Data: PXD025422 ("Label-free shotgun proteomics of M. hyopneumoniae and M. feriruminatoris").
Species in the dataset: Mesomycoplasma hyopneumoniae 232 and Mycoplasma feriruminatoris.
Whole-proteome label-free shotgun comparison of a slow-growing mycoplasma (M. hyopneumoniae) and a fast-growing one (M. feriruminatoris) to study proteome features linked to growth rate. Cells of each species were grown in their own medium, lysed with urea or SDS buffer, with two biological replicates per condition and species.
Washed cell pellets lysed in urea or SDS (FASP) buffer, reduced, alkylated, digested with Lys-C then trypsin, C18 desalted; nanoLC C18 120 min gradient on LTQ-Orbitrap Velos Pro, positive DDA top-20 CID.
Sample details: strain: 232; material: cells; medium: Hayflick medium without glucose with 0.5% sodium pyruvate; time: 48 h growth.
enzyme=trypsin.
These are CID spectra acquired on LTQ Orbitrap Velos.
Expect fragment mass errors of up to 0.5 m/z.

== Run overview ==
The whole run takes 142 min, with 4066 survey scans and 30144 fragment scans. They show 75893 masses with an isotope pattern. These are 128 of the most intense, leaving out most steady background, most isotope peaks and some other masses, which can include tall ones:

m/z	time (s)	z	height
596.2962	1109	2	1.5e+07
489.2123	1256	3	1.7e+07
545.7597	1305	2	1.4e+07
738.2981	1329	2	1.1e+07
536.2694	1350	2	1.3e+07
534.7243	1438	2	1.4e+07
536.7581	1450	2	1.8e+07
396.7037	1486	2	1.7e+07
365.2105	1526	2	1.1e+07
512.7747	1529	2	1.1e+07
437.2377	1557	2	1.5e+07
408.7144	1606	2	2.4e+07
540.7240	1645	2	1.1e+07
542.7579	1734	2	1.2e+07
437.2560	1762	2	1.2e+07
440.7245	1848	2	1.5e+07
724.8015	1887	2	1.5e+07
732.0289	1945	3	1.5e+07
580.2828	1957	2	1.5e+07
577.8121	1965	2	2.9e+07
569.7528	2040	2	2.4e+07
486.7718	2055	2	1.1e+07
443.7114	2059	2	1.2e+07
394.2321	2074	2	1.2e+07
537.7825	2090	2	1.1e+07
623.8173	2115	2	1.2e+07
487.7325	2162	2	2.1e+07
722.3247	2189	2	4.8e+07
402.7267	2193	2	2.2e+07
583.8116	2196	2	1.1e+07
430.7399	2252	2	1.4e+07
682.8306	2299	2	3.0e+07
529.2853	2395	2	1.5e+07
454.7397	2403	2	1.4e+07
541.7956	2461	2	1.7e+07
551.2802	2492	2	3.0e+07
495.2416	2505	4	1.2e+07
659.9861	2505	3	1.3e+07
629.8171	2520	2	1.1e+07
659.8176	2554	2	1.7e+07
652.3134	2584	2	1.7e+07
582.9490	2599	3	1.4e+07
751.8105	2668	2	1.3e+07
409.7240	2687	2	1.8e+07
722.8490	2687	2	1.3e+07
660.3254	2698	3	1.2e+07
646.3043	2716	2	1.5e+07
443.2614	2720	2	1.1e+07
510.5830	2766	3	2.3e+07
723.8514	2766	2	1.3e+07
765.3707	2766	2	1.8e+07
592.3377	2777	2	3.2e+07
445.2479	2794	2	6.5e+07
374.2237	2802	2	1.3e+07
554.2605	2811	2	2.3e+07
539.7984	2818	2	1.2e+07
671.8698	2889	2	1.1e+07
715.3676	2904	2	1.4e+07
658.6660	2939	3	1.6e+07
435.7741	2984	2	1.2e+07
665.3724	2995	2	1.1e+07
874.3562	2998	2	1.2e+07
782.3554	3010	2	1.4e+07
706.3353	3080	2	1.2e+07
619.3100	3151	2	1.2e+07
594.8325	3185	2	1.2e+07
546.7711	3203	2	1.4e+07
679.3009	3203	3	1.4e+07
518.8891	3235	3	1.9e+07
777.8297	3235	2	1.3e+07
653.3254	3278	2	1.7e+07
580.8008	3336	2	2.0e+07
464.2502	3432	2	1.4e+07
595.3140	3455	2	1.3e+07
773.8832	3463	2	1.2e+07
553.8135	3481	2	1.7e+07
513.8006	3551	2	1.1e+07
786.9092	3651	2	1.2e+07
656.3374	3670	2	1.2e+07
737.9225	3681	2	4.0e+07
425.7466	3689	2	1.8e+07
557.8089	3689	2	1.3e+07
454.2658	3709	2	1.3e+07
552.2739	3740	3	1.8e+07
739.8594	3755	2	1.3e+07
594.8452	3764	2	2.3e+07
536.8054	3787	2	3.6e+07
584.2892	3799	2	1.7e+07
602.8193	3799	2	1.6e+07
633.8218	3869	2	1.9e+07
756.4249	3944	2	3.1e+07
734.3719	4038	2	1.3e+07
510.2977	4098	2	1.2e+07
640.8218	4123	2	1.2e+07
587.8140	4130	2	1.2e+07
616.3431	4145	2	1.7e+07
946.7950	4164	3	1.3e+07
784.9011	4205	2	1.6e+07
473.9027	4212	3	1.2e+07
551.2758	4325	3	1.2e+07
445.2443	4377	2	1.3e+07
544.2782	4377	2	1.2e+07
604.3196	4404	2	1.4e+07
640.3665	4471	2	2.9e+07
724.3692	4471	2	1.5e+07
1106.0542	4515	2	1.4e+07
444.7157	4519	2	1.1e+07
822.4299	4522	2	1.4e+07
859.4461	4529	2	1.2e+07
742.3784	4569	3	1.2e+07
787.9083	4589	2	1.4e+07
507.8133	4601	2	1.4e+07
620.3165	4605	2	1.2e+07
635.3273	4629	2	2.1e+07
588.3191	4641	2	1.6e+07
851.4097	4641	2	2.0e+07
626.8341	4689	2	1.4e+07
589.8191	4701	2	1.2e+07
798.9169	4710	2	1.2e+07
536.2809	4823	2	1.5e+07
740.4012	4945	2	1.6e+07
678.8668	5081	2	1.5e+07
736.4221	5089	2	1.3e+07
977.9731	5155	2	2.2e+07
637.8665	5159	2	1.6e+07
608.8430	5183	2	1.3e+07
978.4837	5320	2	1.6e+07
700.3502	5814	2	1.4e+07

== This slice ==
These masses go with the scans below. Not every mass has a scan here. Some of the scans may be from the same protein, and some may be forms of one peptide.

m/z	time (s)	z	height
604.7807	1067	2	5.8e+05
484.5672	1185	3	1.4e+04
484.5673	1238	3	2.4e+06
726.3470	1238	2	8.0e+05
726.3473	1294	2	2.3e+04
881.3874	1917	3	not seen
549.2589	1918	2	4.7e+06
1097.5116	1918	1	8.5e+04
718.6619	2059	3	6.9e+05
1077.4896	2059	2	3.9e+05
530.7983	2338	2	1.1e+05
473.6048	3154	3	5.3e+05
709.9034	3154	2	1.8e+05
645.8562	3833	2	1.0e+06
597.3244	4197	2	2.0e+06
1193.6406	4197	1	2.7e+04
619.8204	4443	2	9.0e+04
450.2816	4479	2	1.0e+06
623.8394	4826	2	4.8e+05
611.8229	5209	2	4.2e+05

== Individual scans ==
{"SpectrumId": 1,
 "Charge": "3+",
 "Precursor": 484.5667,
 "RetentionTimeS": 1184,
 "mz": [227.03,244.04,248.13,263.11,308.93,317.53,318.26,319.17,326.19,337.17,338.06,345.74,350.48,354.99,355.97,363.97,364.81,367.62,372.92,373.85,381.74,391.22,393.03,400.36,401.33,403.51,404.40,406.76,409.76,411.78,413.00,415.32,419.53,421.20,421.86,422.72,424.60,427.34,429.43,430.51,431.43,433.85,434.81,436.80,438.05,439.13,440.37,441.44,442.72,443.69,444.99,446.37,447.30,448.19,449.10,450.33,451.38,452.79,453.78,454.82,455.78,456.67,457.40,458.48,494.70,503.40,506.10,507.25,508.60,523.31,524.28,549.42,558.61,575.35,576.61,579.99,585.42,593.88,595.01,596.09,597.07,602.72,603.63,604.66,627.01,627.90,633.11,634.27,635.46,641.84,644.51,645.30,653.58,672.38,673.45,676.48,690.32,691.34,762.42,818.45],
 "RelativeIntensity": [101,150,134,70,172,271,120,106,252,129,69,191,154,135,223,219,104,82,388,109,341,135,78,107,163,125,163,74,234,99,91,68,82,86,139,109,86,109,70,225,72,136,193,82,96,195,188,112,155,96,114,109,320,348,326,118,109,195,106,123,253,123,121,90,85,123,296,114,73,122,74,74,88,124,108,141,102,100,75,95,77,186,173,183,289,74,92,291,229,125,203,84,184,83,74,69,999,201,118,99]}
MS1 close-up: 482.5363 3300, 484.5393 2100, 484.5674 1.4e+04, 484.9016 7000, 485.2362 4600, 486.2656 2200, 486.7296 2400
Ranking:
1. SRFDQQDQQATK, probability 0.99
Ion assignments: b2 = 244.04; y2 = 248.13; y6 2+ = 345.74; b6-H2O 2+ = 372.92; b6 2+ = 381.74; b3 = 391.22; y7 2+ = 409.76; b7 2+ = 439.13; y4 = 447.30; b8 2+ = 503.40; b4 = 506.10; b4 M+1 = 507.25; y5 = 575.35; b10 2+ = 602.72; b5 = 634.27; y6 = 690.32; y6 M+1 = 691.34; b6 = 762.42; y7 = 818.45

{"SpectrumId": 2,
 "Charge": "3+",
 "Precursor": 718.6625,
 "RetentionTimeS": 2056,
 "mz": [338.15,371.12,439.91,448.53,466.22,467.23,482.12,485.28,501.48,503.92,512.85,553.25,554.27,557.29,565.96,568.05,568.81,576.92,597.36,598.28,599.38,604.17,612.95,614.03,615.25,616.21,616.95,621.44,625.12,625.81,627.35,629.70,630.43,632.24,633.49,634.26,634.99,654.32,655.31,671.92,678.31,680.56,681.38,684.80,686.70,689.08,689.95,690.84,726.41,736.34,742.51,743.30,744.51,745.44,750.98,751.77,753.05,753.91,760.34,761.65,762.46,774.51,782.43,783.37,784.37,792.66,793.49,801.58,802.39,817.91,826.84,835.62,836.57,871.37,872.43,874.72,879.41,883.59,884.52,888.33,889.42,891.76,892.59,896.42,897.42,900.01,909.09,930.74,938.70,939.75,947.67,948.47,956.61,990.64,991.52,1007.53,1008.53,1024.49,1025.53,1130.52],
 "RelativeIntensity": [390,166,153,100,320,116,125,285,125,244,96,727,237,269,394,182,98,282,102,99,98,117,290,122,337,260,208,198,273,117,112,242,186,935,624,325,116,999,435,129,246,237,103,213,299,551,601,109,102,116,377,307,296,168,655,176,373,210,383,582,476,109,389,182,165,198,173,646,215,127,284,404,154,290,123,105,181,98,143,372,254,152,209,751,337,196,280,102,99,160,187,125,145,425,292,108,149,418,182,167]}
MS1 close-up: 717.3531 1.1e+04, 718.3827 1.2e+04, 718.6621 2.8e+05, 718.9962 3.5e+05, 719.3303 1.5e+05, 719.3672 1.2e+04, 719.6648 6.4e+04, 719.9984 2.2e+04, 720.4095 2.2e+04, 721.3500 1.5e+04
Ranking:
1. NQQNFQQNQQNQTSQYR, probability 0.99
Ion assignments: y2 = 338.15; b3 = 371.12; y3 = 466.22; b4 = 485.28; y8 2+ = 512.85; y4 = 553.25; y4 M+1 = 554.27; b9 2+ = 565.96; y9 2+ = 576.92; b5-NH3 = 615.25; b5 = 632.24; y5 = 654.32; y5 M+1 = 655.31; b12 2+ = 750.98; b6 = 760.34; y12 2+ = 761.65; y6 = 782.43; y6 M+1 = 783.37; b13 2+ = 801.58; y13 2+ = 835.62; b7-NH3 = 871.37; b7-NH3 M+1 = 872.43; y7-NH3 = 879.41; b7 = 888.33; b7 M+1 = 889.42; y14 2+ = 892.59; y7 = 896.42; y7 M+1 = 897.42; b15 2+ = 909.09; y15 2+ = 956.61; b16 2+ = 990.64; y8 = 1024.49; y8 M+1 = 1025.53; b9 = 1130.52

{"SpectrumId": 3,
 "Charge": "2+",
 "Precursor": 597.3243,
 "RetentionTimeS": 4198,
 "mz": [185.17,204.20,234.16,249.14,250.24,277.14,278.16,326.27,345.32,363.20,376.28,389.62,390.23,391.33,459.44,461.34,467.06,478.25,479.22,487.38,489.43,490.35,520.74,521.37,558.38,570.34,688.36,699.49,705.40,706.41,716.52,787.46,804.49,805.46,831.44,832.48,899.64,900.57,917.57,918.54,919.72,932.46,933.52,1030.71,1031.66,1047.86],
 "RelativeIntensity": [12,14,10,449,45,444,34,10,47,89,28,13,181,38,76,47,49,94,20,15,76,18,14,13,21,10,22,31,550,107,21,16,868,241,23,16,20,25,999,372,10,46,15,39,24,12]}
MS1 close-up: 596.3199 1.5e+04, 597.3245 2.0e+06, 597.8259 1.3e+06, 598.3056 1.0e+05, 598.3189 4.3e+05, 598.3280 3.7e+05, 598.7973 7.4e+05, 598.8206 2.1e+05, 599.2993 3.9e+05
Ranking:
1. YLIVNLDSEK, probability 0.99
Ion assignments: a2 = 249.14; b2 = 277.14; y3-H2O = 345.32; y3 = 363.20; b3 = 390.23; b3 M+1 = 391.33; y8 2+ = 459.44; a4 = 461.34; y4 = 478.25; y4 M+1 = 479.22; b4 = 489.43; b4 M+1 = 490.35; y6-NH3 = 688.36; b6-NH3 = 699.49; y6 = 705.40; y6 M+1 = 706.41; b6 = 716.52; y7 = 804.49; y7 M+1 = 805.46; b7 = 831.44; y8 = 917.57

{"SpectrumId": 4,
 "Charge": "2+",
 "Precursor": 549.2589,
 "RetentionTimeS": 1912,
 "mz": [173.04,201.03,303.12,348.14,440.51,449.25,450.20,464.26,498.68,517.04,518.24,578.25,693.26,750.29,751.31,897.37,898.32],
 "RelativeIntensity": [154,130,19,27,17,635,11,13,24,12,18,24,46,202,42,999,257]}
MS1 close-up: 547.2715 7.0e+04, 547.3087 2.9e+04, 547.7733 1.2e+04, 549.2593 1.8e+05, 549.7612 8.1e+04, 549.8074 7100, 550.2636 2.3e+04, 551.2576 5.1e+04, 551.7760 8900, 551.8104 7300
Ranking:
1. TVFGDNSTEK, probability 0.99
Ion assignments: a2 = 173.04; b2 = 201.03; b3 = 348.14; y8 2+ = 449.25; y4 = 464.26; y9 2+ = 498.68; y5 = 578.25; y7 = 750.29; y7 M+1 = 751.31; y8 = 897.37; y8 M+1 = 898.32

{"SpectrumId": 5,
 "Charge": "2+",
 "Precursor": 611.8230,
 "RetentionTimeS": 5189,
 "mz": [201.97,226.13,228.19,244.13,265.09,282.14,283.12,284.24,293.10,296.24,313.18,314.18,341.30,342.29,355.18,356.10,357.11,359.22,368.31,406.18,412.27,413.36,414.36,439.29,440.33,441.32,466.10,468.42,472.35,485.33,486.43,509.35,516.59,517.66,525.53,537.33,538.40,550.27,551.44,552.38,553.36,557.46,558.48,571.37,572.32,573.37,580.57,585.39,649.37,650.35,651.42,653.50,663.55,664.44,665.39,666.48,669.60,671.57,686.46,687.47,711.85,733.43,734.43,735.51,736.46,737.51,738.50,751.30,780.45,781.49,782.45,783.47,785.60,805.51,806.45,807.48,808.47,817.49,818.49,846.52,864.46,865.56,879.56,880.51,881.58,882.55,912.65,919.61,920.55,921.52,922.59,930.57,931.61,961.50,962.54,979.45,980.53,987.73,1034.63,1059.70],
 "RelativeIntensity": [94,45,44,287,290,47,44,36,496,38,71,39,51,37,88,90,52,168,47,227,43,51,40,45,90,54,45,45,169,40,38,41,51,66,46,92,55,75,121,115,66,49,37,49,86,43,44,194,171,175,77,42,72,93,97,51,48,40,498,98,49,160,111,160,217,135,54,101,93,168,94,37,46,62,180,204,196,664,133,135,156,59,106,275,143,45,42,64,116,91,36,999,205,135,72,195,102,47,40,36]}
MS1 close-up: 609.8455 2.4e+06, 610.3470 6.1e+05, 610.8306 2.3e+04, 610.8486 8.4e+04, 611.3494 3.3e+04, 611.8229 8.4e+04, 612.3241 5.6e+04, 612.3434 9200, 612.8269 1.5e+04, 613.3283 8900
Ranking:
1. YEIMTILDPK, probability 0.99
Ion assignments: y2-H2O = 226.13; y2 = 244.13; a2 = 265.09; b2 = 293.10; y3-H2O = 341.30; y3 = 359.22; b3 = 406.18; y4 = 472.35; a4 = 509.35; b4 = 537.33; y5 = 585.39; y6 = 686.46; y6 M+1 = 687.47; b6-H2O = 733.43; b6 = 751.30; y7 = 817.49; y7 M+1 = 818.49; b7-H2O = 846.52; b7 = 864.46; b7 M+1 = 865.56; y8 = 930.57; y8 M+1 = 931.61; b8-H2O = 961.50; b8-H2O M+1 = 962.54; b8 = 979.45; b8 M+1 = 980.53

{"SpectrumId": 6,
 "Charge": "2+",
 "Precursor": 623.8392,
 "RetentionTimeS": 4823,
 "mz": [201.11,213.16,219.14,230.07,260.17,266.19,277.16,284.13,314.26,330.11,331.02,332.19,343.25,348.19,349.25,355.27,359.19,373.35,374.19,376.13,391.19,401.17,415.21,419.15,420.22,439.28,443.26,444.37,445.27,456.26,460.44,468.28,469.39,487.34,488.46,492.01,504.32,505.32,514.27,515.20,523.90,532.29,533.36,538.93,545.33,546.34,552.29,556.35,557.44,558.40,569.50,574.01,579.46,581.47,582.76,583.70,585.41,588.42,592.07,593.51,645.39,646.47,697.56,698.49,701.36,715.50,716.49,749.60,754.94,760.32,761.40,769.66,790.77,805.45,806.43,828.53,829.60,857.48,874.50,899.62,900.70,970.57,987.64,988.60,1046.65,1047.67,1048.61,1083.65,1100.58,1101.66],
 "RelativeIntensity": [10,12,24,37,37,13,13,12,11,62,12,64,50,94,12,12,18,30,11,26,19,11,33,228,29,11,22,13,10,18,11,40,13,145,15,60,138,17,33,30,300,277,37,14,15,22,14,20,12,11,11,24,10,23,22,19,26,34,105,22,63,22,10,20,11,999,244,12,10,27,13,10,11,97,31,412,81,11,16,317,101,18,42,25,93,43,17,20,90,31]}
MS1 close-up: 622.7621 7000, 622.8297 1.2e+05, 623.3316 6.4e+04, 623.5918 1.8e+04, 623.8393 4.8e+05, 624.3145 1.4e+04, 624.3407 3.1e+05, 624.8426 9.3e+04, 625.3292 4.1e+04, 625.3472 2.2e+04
Ranking:
1. AEM(+15.99)AIIDNLLK, probability 0.99
Ion assignments: y2 = 260.17; b3-H2O = 330.11; b3 = 348.19; y3 = 373.35; y3 M+1 = 374.19; b4 = 419.15; b4 M+1 = 420.22; y4 = 487.34; y4 M+1 = 488.46; a5 = 504.32; b5-H2O = 514.27; y9 2+ = 523.90; b5 = 532.29; b5 M+1 = 533.36; y5-NH3 = 585.41; y10 2+ = 588.42; b6 = 645.39; b6 M+1 = 646.47; y6-NH3 = 698.49; y6 = 715.50; y6 M+1 = 716.49; b7 = 760.32; b7 M+1 = 761.40; y7 = 828.53; y7 M+1 = 829.60; y8 = 899.62; y8 M+1 = 900.70; b9 = 987.64; b9 M+1 = 988.60; y9 = 1046.65; y9 M+1 = 1047.67; b10-NH3 = 1083.65; b10 = 1100.58; b10 M+1 = 1101.66

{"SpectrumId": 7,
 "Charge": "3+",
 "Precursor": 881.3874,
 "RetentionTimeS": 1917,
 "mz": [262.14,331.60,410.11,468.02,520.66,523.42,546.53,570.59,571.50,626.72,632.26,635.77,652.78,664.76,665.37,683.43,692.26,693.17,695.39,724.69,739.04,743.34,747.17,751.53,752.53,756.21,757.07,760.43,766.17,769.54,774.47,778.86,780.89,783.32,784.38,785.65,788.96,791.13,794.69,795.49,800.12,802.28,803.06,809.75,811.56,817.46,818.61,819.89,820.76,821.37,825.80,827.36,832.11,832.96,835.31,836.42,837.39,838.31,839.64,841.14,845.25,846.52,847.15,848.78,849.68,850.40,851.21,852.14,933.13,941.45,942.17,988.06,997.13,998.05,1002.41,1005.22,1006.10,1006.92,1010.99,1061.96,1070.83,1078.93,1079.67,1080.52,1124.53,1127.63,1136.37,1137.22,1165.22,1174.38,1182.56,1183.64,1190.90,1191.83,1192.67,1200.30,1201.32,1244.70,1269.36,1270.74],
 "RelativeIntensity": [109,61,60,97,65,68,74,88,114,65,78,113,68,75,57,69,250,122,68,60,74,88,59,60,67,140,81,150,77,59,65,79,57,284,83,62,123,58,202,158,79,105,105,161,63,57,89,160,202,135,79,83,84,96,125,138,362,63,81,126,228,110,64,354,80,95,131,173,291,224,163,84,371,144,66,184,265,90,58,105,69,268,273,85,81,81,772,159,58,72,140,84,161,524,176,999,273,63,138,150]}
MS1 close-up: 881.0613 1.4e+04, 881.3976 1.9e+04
Ranking:
1. NQQNFQQNQ(+0.98)QNQTSQYREN(+0.98)SR, probability 0.25
2. NQQNFQQN(+0.98)QQNQTSQYREN(+0.98)SR, probability 0.10
3. NQQNFQQNQQN(+0.98)QTSQYREN(+0.98)SR, probability 0.10
4. NQQNFQQNQQ(+0.98)NQTSQYREN(+0.98)SR, probability 0.10
Positional isomers that this scan does not fully resolve.
Ion assignments, assuming the first: y2 = 262.14; y9 2+ = 571.50; b5 = 632.26; y10 2+ = 635.77; y11 2+ = 692.26; b6-NH3 = 743.34; b12 2+ = 751.53; b6 = 760.43; y13 2+ = 820.76; y15 2+ = 942.17; y16-H2O 2+ = 997.13; b8 = 1002.41; y16 2+ = 1006.10; y17 2+ = 1079.67; y9-NH3 or b18-H2O 2+ = 1124.53; y18 2+ = 1136.37; b19 2+ = 1190.90; y19 2+ = 1200.30

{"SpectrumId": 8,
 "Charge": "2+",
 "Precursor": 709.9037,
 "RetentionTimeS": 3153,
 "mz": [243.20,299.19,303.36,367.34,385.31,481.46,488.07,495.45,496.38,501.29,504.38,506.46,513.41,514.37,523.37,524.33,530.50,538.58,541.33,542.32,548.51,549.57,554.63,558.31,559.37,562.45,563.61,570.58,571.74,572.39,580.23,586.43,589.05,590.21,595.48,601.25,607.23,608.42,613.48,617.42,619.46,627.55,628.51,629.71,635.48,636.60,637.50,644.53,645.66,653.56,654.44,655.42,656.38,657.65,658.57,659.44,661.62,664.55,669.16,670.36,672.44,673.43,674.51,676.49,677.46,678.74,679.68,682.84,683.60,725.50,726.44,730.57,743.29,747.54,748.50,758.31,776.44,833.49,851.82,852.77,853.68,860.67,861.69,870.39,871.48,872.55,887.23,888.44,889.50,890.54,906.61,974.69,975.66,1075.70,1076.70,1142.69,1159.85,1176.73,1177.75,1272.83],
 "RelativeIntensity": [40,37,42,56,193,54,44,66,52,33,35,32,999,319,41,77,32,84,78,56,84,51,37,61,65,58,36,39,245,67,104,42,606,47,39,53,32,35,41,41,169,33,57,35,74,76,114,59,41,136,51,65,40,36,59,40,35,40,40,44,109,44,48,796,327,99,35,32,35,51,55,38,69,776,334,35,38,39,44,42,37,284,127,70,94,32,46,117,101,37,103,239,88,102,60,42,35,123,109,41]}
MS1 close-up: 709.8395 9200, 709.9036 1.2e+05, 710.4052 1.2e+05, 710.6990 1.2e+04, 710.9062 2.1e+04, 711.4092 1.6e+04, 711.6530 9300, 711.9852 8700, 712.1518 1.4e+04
Ranking:
1. LETTNLAYPIRK, probability 0.99
Ion assignments: b2 = 243.20; y2 = 303.36; y4-H2O = 495.45; y4 = 513.41; y4 M+1 = 514.37; y9 2+ = 538.58; b5-H2O = 541.33; b5 = 559.37; y10 2+ = 589.05; y11 2+ = 653.56; b6-NH3 = 655.42; y5-H2O = 658.57; b6 = 672.44; b6 M+1 = 673.43; y5 = 676.49; y5 M+1 = 677.46; b7-H2O = 725.50; b7-NH3 = 726.44; y6 = 747.54; y6 M+1 = 748.50; y7 = 860.67; y7 M+1 = 861.69; b8-H2O = 888.44; b8 = 906.61; y8 = 974.69; y8 M+1 = 975.66; y9 = 1075.70; y9 M+1 = 1076.70; y10 = 1176.73; y10 M+1 = 1177.75; b11 = 1272.83

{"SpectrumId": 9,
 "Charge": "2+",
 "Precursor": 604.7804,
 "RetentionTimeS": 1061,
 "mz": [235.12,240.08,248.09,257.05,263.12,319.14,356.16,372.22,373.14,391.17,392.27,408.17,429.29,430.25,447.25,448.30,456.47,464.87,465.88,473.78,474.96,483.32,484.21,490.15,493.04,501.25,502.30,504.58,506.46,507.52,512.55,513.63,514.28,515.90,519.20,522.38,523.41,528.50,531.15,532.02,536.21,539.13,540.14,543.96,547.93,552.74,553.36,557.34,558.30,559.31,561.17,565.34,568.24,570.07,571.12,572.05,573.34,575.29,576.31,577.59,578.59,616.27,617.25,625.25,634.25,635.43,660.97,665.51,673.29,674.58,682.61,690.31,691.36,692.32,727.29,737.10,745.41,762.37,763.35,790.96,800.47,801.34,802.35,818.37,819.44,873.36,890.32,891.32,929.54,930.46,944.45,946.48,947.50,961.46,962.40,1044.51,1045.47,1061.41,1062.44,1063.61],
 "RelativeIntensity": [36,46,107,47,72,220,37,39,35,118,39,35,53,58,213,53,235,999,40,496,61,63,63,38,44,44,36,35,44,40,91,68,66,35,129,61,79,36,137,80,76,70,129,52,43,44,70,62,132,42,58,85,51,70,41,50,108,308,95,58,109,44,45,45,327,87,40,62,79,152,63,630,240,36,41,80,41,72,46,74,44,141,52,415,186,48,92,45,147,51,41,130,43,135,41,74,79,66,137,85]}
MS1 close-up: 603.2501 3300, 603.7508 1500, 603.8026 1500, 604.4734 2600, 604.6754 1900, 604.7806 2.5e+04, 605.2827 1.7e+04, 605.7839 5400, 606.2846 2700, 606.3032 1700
Relative to scan 1, this peptide measures about 243.13 Da lighter. Recurring here: that scan's y2, y4, y5, y6 and y7. Shifted by that mass: that scan's b4 to 263.12 (b2 here), b5 to 391.17 (b3 here), b6 to 519.20 (b4 here).
Ranking:
1. FDQQDQQATK, probability 0.99
Ion assignments: a2 = 235.12; y2 = 248.09; b2 = 263.12; y3 = 319.14; b3 = 391.17; b3 M+1 = 392.27; y4-NH3 = 430.25; y4 = 447.25; y4 M+1 = 448.30; y8-H2O 2+ = 464.87; y8 2+ = 473.78; b4-H2O = 501.25; b4 = 519.20; y9 2+ = 531.15; y5-H2O = 557.34; y5-NH3 = 558.30; y5-NH3 M+1 = 559.31; y5 = 575.29; y5 M+1 = 576.31; b5-H2O = 616.27; b5-NH3 = 617.25; b5 = 634.25; b5 M+1 = 635.43; y6-NH3 = 673.29; y6 = 690.31; y6 M+1 = 691.36; b6 = 762.37; b6 M+1 = 763.35; y7-H2O = 800.47; y7-NH3 = 801.34; y7-NH3 M+1 = 802.35; y7 = 818.37; y7 M+1 = 819.44; b7-NH3 = 873.36; b7 = 890.32; b7 M+1 = 891.32; b8-NH3 = 944.45; y8 = 946.48; y8 M+1 = 947.50; b8 = 961.46; b8 M+1 = 962.40; b9-NH3 = 1045.47; y9 = 1061.41; b9 = 1062.44; b9 M+1 = 1063.61

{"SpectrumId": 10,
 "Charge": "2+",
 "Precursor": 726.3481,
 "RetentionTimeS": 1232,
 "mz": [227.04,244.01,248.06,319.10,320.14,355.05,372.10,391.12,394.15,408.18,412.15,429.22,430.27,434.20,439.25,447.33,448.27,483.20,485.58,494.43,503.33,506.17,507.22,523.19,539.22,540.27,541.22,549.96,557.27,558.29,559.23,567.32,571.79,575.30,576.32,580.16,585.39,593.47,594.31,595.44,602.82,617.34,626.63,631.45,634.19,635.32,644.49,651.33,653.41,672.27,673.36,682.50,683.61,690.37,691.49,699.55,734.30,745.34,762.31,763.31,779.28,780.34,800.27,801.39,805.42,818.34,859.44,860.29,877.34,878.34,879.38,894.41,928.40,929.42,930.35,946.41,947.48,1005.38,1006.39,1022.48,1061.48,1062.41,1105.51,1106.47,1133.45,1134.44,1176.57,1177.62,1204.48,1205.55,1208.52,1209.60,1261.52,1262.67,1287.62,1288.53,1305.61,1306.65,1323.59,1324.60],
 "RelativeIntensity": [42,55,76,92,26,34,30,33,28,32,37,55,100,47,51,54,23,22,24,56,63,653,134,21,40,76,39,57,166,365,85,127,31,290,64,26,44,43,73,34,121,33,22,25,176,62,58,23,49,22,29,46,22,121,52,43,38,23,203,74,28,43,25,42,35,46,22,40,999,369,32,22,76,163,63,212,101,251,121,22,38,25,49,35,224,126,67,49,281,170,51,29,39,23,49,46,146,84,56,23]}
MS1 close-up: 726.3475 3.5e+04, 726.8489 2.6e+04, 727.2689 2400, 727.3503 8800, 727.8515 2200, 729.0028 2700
The same neutral mass as scan 1, at another charge. The peaks in common include that scan's b5, b6, b10 2+, y2, y4, y5, y6 and y7.
Ranking:
1. SRFDQQDQQATK, probability 0.99
Ion assignments: b2-NH3 = 227.04; b2 = 244.01; y2 = 248.06; y3 = 319.10; b3 = 391.12; y4-H2O = 429.22; y4-NH3 or b7-H2O 2+ = 430.27; y4 = 447.33; b4 = 506.17; b4 M+1 = 507.22; y5-H2O = 557.27; y5-NH3 or b9-H2O 2+ = 558.29; b9 2+ = 567.32; y5 = 575.30; y5 M+1 = 576.32; b10 2+ = 602.82; b5 = 634.19; b5 M+1 = 635.32; y6-H2O = 672.27; y6 = 690.37; y6 M+1 = 691.49; a6 = 734.30; b6-NH3 = 745.34; b6 = 762.31; b6 M+1 = 763.31; y7-H2O = 800.27; y7-NH3 = 801.39; y7 = 818.34; b7-NH3 = 860.29; b7 = 877.34; b7 M+1 = 878.34; y8-H2O = 928.40; y8-NH3 = 929.42; y8-NH3 M+1 = 930.35; y8 = 946.41; y8 M+1 = 947.48; b8 = 1005.38; b8 M+1 = 1006.39; y9 = 1061.48; y9 M+1 = 1062.41; b9 = 1133.45; b9 M+1 = 1134.44; b10 = 1204.48; b10 M+1 = 1205.55; y10 = 1208.52; y10 M+1 = 1209.60; b11-H2O = 1287.62; b11 = 1305.61; b11 M+1 = 1306.65

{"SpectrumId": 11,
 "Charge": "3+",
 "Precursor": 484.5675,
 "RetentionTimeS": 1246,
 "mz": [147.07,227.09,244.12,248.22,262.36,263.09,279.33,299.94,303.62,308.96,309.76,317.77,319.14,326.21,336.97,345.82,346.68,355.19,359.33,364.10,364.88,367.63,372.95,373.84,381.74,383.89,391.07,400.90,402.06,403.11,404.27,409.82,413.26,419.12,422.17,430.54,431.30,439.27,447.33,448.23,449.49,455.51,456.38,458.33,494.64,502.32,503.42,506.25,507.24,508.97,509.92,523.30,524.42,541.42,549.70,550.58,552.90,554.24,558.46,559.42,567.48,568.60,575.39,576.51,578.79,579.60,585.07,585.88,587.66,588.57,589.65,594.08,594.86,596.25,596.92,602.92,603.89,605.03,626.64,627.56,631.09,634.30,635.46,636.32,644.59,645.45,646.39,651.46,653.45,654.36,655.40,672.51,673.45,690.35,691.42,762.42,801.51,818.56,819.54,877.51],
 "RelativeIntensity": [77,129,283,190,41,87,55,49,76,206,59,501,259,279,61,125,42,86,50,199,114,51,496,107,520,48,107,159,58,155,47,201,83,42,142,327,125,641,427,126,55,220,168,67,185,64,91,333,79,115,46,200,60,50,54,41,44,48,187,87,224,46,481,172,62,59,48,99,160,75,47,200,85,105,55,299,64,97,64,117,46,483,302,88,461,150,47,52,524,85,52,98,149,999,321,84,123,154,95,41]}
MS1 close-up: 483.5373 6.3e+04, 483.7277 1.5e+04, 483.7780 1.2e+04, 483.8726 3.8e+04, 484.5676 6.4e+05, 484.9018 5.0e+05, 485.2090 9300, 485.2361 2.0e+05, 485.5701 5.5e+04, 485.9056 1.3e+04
Same neutral mass as scan 10, in a different charge state and at about the same time. Recurring here: that scan's b7, b9 2+, b10 2+, y2, y3, y4, y5 and y6.
Ranking:
1. SRFDQQDQQATK, probability 0.99
Ion assignments: y1 = 147.07; b2-NH3 = 227.09; b2 = 244.12; y2 = 248.22; b5 2+ = 317.77; y3 = 319.14; y6 2+ = 345.82; b6 2+ = 381.74; y7 2+ = 409.82; b7 2+ = 439.27; y4 = 447.33; y4 M+1 = 448.23; b8 2+ = 503.42; b4 = 506.25; b4 M+1 = 507.24; b9 2+ = 567.48; y5 = 575.39; y5 M+1 = 576.51; b10 2+ = 602.92; y10 2+ = 605.03; b5 = 634.30; b11 2+ = 653.45; y6 = 690.35; y6 M+1 = 691.42; b6 = 762.42; b7 = 877.51

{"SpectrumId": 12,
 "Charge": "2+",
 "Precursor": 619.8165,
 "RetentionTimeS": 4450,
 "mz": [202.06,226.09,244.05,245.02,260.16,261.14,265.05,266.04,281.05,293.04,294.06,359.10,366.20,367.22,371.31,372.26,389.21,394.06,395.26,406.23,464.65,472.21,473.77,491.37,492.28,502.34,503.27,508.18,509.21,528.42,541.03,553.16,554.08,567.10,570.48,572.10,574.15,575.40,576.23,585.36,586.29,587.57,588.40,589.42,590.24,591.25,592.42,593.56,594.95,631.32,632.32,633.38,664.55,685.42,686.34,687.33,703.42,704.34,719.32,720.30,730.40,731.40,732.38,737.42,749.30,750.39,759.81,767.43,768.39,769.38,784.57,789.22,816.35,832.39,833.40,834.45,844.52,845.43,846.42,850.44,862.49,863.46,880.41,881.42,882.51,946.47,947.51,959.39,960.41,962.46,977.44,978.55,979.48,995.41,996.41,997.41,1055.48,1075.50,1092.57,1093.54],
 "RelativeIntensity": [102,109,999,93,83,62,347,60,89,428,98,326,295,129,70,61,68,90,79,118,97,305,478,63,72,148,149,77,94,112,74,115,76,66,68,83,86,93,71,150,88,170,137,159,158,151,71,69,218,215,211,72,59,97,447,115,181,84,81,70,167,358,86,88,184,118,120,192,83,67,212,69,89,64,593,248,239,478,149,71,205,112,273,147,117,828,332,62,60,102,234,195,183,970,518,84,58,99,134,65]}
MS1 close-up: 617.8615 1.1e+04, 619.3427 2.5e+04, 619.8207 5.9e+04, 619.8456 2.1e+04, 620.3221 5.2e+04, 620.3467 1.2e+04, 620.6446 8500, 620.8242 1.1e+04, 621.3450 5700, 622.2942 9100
Against scan 5, this peptide measures about 15.99 Da heavier. The peaks in common include scan 5's b2, b3, y2, y3, y4, y5 and y6. Shifted by that mass: scan 5's b4 to 553.16, b6 to 767.43, b7 to 880.41, b8 to 995.41, y7 to 833.40.
Ranking:
1. YEIM(+15.99)TILDPK, probability 0.90
Ion assignments: y2-H2O = 226.09; y2 = 244.05; a2 = 265.05; b2 = 293.04; y3 = 359.10; b3 = 406.23; y4 = 472.21; y8 2+ = 473.77; b4 = 553.16; y5 = 585.36; y6 = 686.34; y6 M+1 = 687.33; b6-H2O = 749.30; b6 = 767.43; b6 M+1 = 768.39; y7-NH3 = 816.35; y7 = 833.40; y7 M+1 = 834.45; b7 = 880.41; b7 M+1 = 881.42; y8 = 946.47; y8 M+1 = 947.51; b8-H2O = 977.44; b8 = 995.41; b8 M+1 = 996.41; y9 = 1075.50; b9 = 1092.57; b9 M+1 = 1093.54

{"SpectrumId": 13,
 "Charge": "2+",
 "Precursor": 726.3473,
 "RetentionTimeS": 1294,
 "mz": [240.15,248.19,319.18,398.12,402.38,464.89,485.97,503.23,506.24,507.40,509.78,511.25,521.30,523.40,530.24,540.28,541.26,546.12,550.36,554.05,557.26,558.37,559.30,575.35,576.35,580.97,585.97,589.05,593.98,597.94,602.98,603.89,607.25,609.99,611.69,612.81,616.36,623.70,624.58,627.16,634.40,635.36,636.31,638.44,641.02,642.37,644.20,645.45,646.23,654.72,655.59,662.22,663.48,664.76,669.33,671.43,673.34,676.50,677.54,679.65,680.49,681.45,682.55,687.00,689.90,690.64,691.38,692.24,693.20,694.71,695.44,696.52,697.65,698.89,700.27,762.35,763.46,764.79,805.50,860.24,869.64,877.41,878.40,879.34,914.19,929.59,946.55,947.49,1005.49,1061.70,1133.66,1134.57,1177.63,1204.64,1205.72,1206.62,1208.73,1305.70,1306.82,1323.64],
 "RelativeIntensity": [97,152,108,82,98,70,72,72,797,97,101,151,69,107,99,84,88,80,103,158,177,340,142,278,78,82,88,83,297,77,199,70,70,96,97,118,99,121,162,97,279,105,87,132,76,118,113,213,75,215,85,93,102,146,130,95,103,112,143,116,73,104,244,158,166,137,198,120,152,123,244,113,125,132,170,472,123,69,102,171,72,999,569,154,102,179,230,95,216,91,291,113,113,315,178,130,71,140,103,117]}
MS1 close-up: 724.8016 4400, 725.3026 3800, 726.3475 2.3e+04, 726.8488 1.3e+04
The same neutral mass as scan 11, at another charge. The peaks in common include scan 11's b4, b5, b6, b7, b8 2+, y2, y3 and y5.
Ranking:
1. SRFDQQDQQATK, probability 0.99
Ion assignments: y2 = 248.19; y3 = 319.18; y8-H2O 2+ = 464.89; b8 2+ = 503.23; b4 = 506.24; b4 M+1 = 507.40; y5-NH3 or b9-H2O 2+ = 558.37; y5 = 575.35; y5 M+1 = 576.35; b5-H2O = 616.36; b5 = 634.40; b5 M+1 = 635.36; b6 = 762.35; b6 M+1 = 763.46; b7 = 877.41; b7 M+1 = 878.40; y8 = 946.55; y8 M+1 = 947.49; b8 = 1005.49; y9 = 1061.70; b9 = 1133.66; b9 M+1 = 1134.57; b10 = 1204.64; b10 M+1 = 1205.72; y10 = 1208.73; b11 = 1305.70; b11 M+1 = 1306.82

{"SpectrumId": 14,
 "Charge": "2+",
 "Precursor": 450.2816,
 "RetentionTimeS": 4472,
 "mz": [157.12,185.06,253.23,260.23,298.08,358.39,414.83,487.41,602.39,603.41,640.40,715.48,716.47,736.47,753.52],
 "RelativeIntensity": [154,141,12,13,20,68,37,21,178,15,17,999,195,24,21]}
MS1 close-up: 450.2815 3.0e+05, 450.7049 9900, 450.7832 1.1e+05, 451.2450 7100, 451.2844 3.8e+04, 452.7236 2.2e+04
Compared with scan 6, the neutral mass is about 347.12 Da lighter. Shared peaks include scan 6's y2, y4 and y6. Shifted by that mass, divided by the ion's charge: that scan's b5 to 185.06 (b2 here), b9 to 640.40 (b6 here), b10 to 753.52 (b7 here), y10 2+ to 414.83 (y7 2+ here).
Ranking:
1. AIIDNLLK, probability 0.99
Ion assignments: a2 = 157.12; b2 = 185.06; y2 = 260.23; y6 2+ = 358.39; y7 2+ = 414.83; y4 = 487.41; y5 = 602.39; y5 M+1 = 603.41; b6 = 640.40; y6 = 715.48; y6 M+1 = 716.47; b7-NH3 = 736.47; b7 = 753.52

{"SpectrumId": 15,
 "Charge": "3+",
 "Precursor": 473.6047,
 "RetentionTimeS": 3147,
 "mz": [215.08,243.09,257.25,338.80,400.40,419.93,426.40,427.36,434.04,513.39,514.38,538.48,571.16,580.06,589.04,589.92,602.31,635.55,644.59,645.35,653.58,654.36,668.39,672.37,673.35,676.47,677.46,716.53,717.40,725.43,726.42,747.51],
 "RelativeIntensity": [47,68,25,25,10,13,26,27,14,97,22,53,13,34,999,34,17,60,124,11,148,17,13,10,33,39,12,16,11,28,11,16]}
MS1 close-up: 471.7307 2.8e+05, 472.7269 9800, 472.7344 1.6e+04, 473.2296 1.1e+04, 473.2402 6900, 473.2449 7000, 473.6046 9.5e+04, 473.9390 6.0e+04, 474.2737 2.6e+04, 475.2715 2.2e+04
The same neutral mass as scan 8, in a different charge state and at about the same time. The peaks in common include that scan's b2, y4, y5, y9 2+, y10 2+ and y11 2+.
Ranking:
1. LETTNLAYPIRK, probability 0.99
Ion assignments: a2 = 215.08; b2 = 243.09; y4 2+ = 257.25; y5 2+ = 338.80; b4-H2O = 427.36; y4 = 513.39; y4 M+1 = 514.38; y9 2+ = 538.48; y10-H2O 2+ = 580.06; y10 2+ = 589.04; y11-H2O 2+ = 644.59; y11 2+ = 653.58; y5 = 676.47; y5 M+1 = 677.46; b7-H2O = 725.43; b7-H2O M+1 = 726.42

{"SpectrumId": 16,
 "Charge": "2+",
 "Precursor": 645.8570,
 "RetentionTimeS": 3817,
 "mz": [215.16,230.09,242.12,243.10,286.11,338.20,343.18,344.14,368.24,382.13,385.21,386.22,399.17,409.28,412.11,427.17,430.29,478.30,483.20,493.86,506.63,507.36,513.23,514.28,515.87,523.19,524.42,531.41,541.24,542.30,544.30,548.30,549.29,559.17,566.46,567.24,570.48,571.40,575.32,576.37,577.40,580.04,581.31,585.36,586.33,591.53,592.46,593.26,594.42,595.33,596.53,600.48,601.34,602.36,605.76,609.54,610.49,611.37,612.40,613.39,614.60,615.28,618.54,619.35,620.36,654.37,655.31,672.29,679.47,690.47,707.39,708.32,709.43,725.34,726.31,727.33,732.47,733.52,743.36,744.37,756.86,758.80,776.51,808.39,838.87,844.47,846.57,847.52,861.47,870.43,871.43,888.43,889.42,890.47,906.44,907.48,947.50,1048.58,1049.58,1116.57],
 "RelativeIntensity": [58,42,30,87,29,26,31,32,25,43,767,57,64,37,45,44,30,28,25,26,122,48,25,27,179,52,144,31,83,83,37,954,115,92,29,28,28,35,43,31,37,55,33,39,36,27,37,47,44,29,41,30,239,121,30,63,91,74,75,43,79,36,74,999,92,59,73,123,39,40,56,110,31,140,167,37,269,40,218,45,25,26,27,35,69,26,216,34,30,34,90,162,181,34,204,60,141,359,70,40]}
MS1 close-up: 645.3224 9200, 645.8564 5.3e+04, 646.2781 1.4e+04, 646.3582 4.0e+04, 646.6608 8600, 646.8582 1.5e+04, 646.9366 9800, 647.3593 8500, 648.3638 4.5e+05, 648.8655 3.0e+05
Against scan 15, this peptide measures about 128.09 Da lighter. Recurring here: scan 15's b2. Moved by the same mass: scan 15's y4 to 385.21 (y3 here), y5 to 548.30 (y4 here).
Ranking:
1. LETTNLAYPIR, probability 0.99
Ion assignments: a2 = 215.16; b2 = 243.10; b3 = 344.14; y3-NH3 = 368.24; y3 = 385.21; y3 M+1 = 386.22; b4-H2O = 427.17; y9-H2O 2+ = 515.87; b5-H2O = 541.24; b5-NH3 = 542.30; y4 = 548.30; y4 M+1 = 549.29; b5 = 559.17; y5-H2O = 601.34; y5 = 619.35; y5 M+1 = 620.36; b6-H2O = 654.37; b6-NH3 = 655.31; b6 = 672.29; b7-H2O = 725.34; b7-NH3 = 726.31; b7-NH3 M+1 = 727.33; y6 = 732.47; y6 M+1 = 733.52; b7 = 743.36; b7 M+1 = 744.37; y7 = 846.57; y7 M+1 = 847.52; b8-H2O = 888.43; b8-NH3 = 889.42; b8-NH3 M+1 = 890.47; b8 = 906.44; b8 M+1 = 907.48; y8 = 947.50; y9 = 1048.58; y9 M+1 = 1049.58; b10 = 1116.57

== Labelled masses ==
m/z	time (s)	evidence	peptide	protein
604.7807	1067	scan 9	FDQQDQQATK	rpsF
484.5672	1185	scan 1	SRFDQQDQQATK	rpsF
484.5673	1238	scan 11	SRFDQQDQQATK	rpsF
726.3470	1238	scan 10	SRFDQQDQQATK	rpsF
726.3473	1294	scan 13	SRFDQQDQQATK	rpsF
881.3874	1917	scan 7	NQQNFQQNQ(+0.98)QNQTSQYREN(+0.98)SR (only a guess)	rpsF, if the peptide is right
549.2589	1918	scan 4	TVFGDNSTEK	rpsF
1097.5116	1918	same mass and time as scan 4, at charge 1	TVFGDNSTEK	rpsF
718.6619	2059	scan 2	NQQNFQQNQQNQTSQYR	rpsF
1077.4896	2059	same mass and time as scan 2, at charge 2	NQQNFQQNQQNQTSQYR	rpsF
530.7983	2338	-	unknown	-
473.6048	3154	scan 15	LETTNLAYPIRK	rpsF
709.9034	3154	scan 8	LETTNLAYPIRK	rpsF
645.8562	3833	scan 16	LETTNLAYPIR	rpsF
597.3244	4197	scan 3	YLIVNLDSEK	rpsF
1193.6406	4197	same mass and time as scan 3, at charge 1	YLIVNLDSEK	rpsF
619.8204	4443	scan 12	YEIM(+15.99)TILDPK	rpsF
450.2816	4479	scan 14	AIIDNLLK	rpsF
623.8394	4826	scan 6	AEM(+15.99)AIIDNLLK	rpsF
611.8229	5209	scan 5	YEIMTILDPK	rpsF

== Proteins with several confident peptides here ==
- Scans 1, 2, 3, 4, 5, 6, 8, 9, 10, 11, 12, 13, 14, 15 and 16: 10 peptides of Small ribosomal subunit protein bS6 (rpsF, Q600Z6, Mesomycoplasma hyopneumoniae). These scans cover residues 4-34, 38-49, 83-92 and 125-153 of its 241 residues. Scan 7 may belong here too.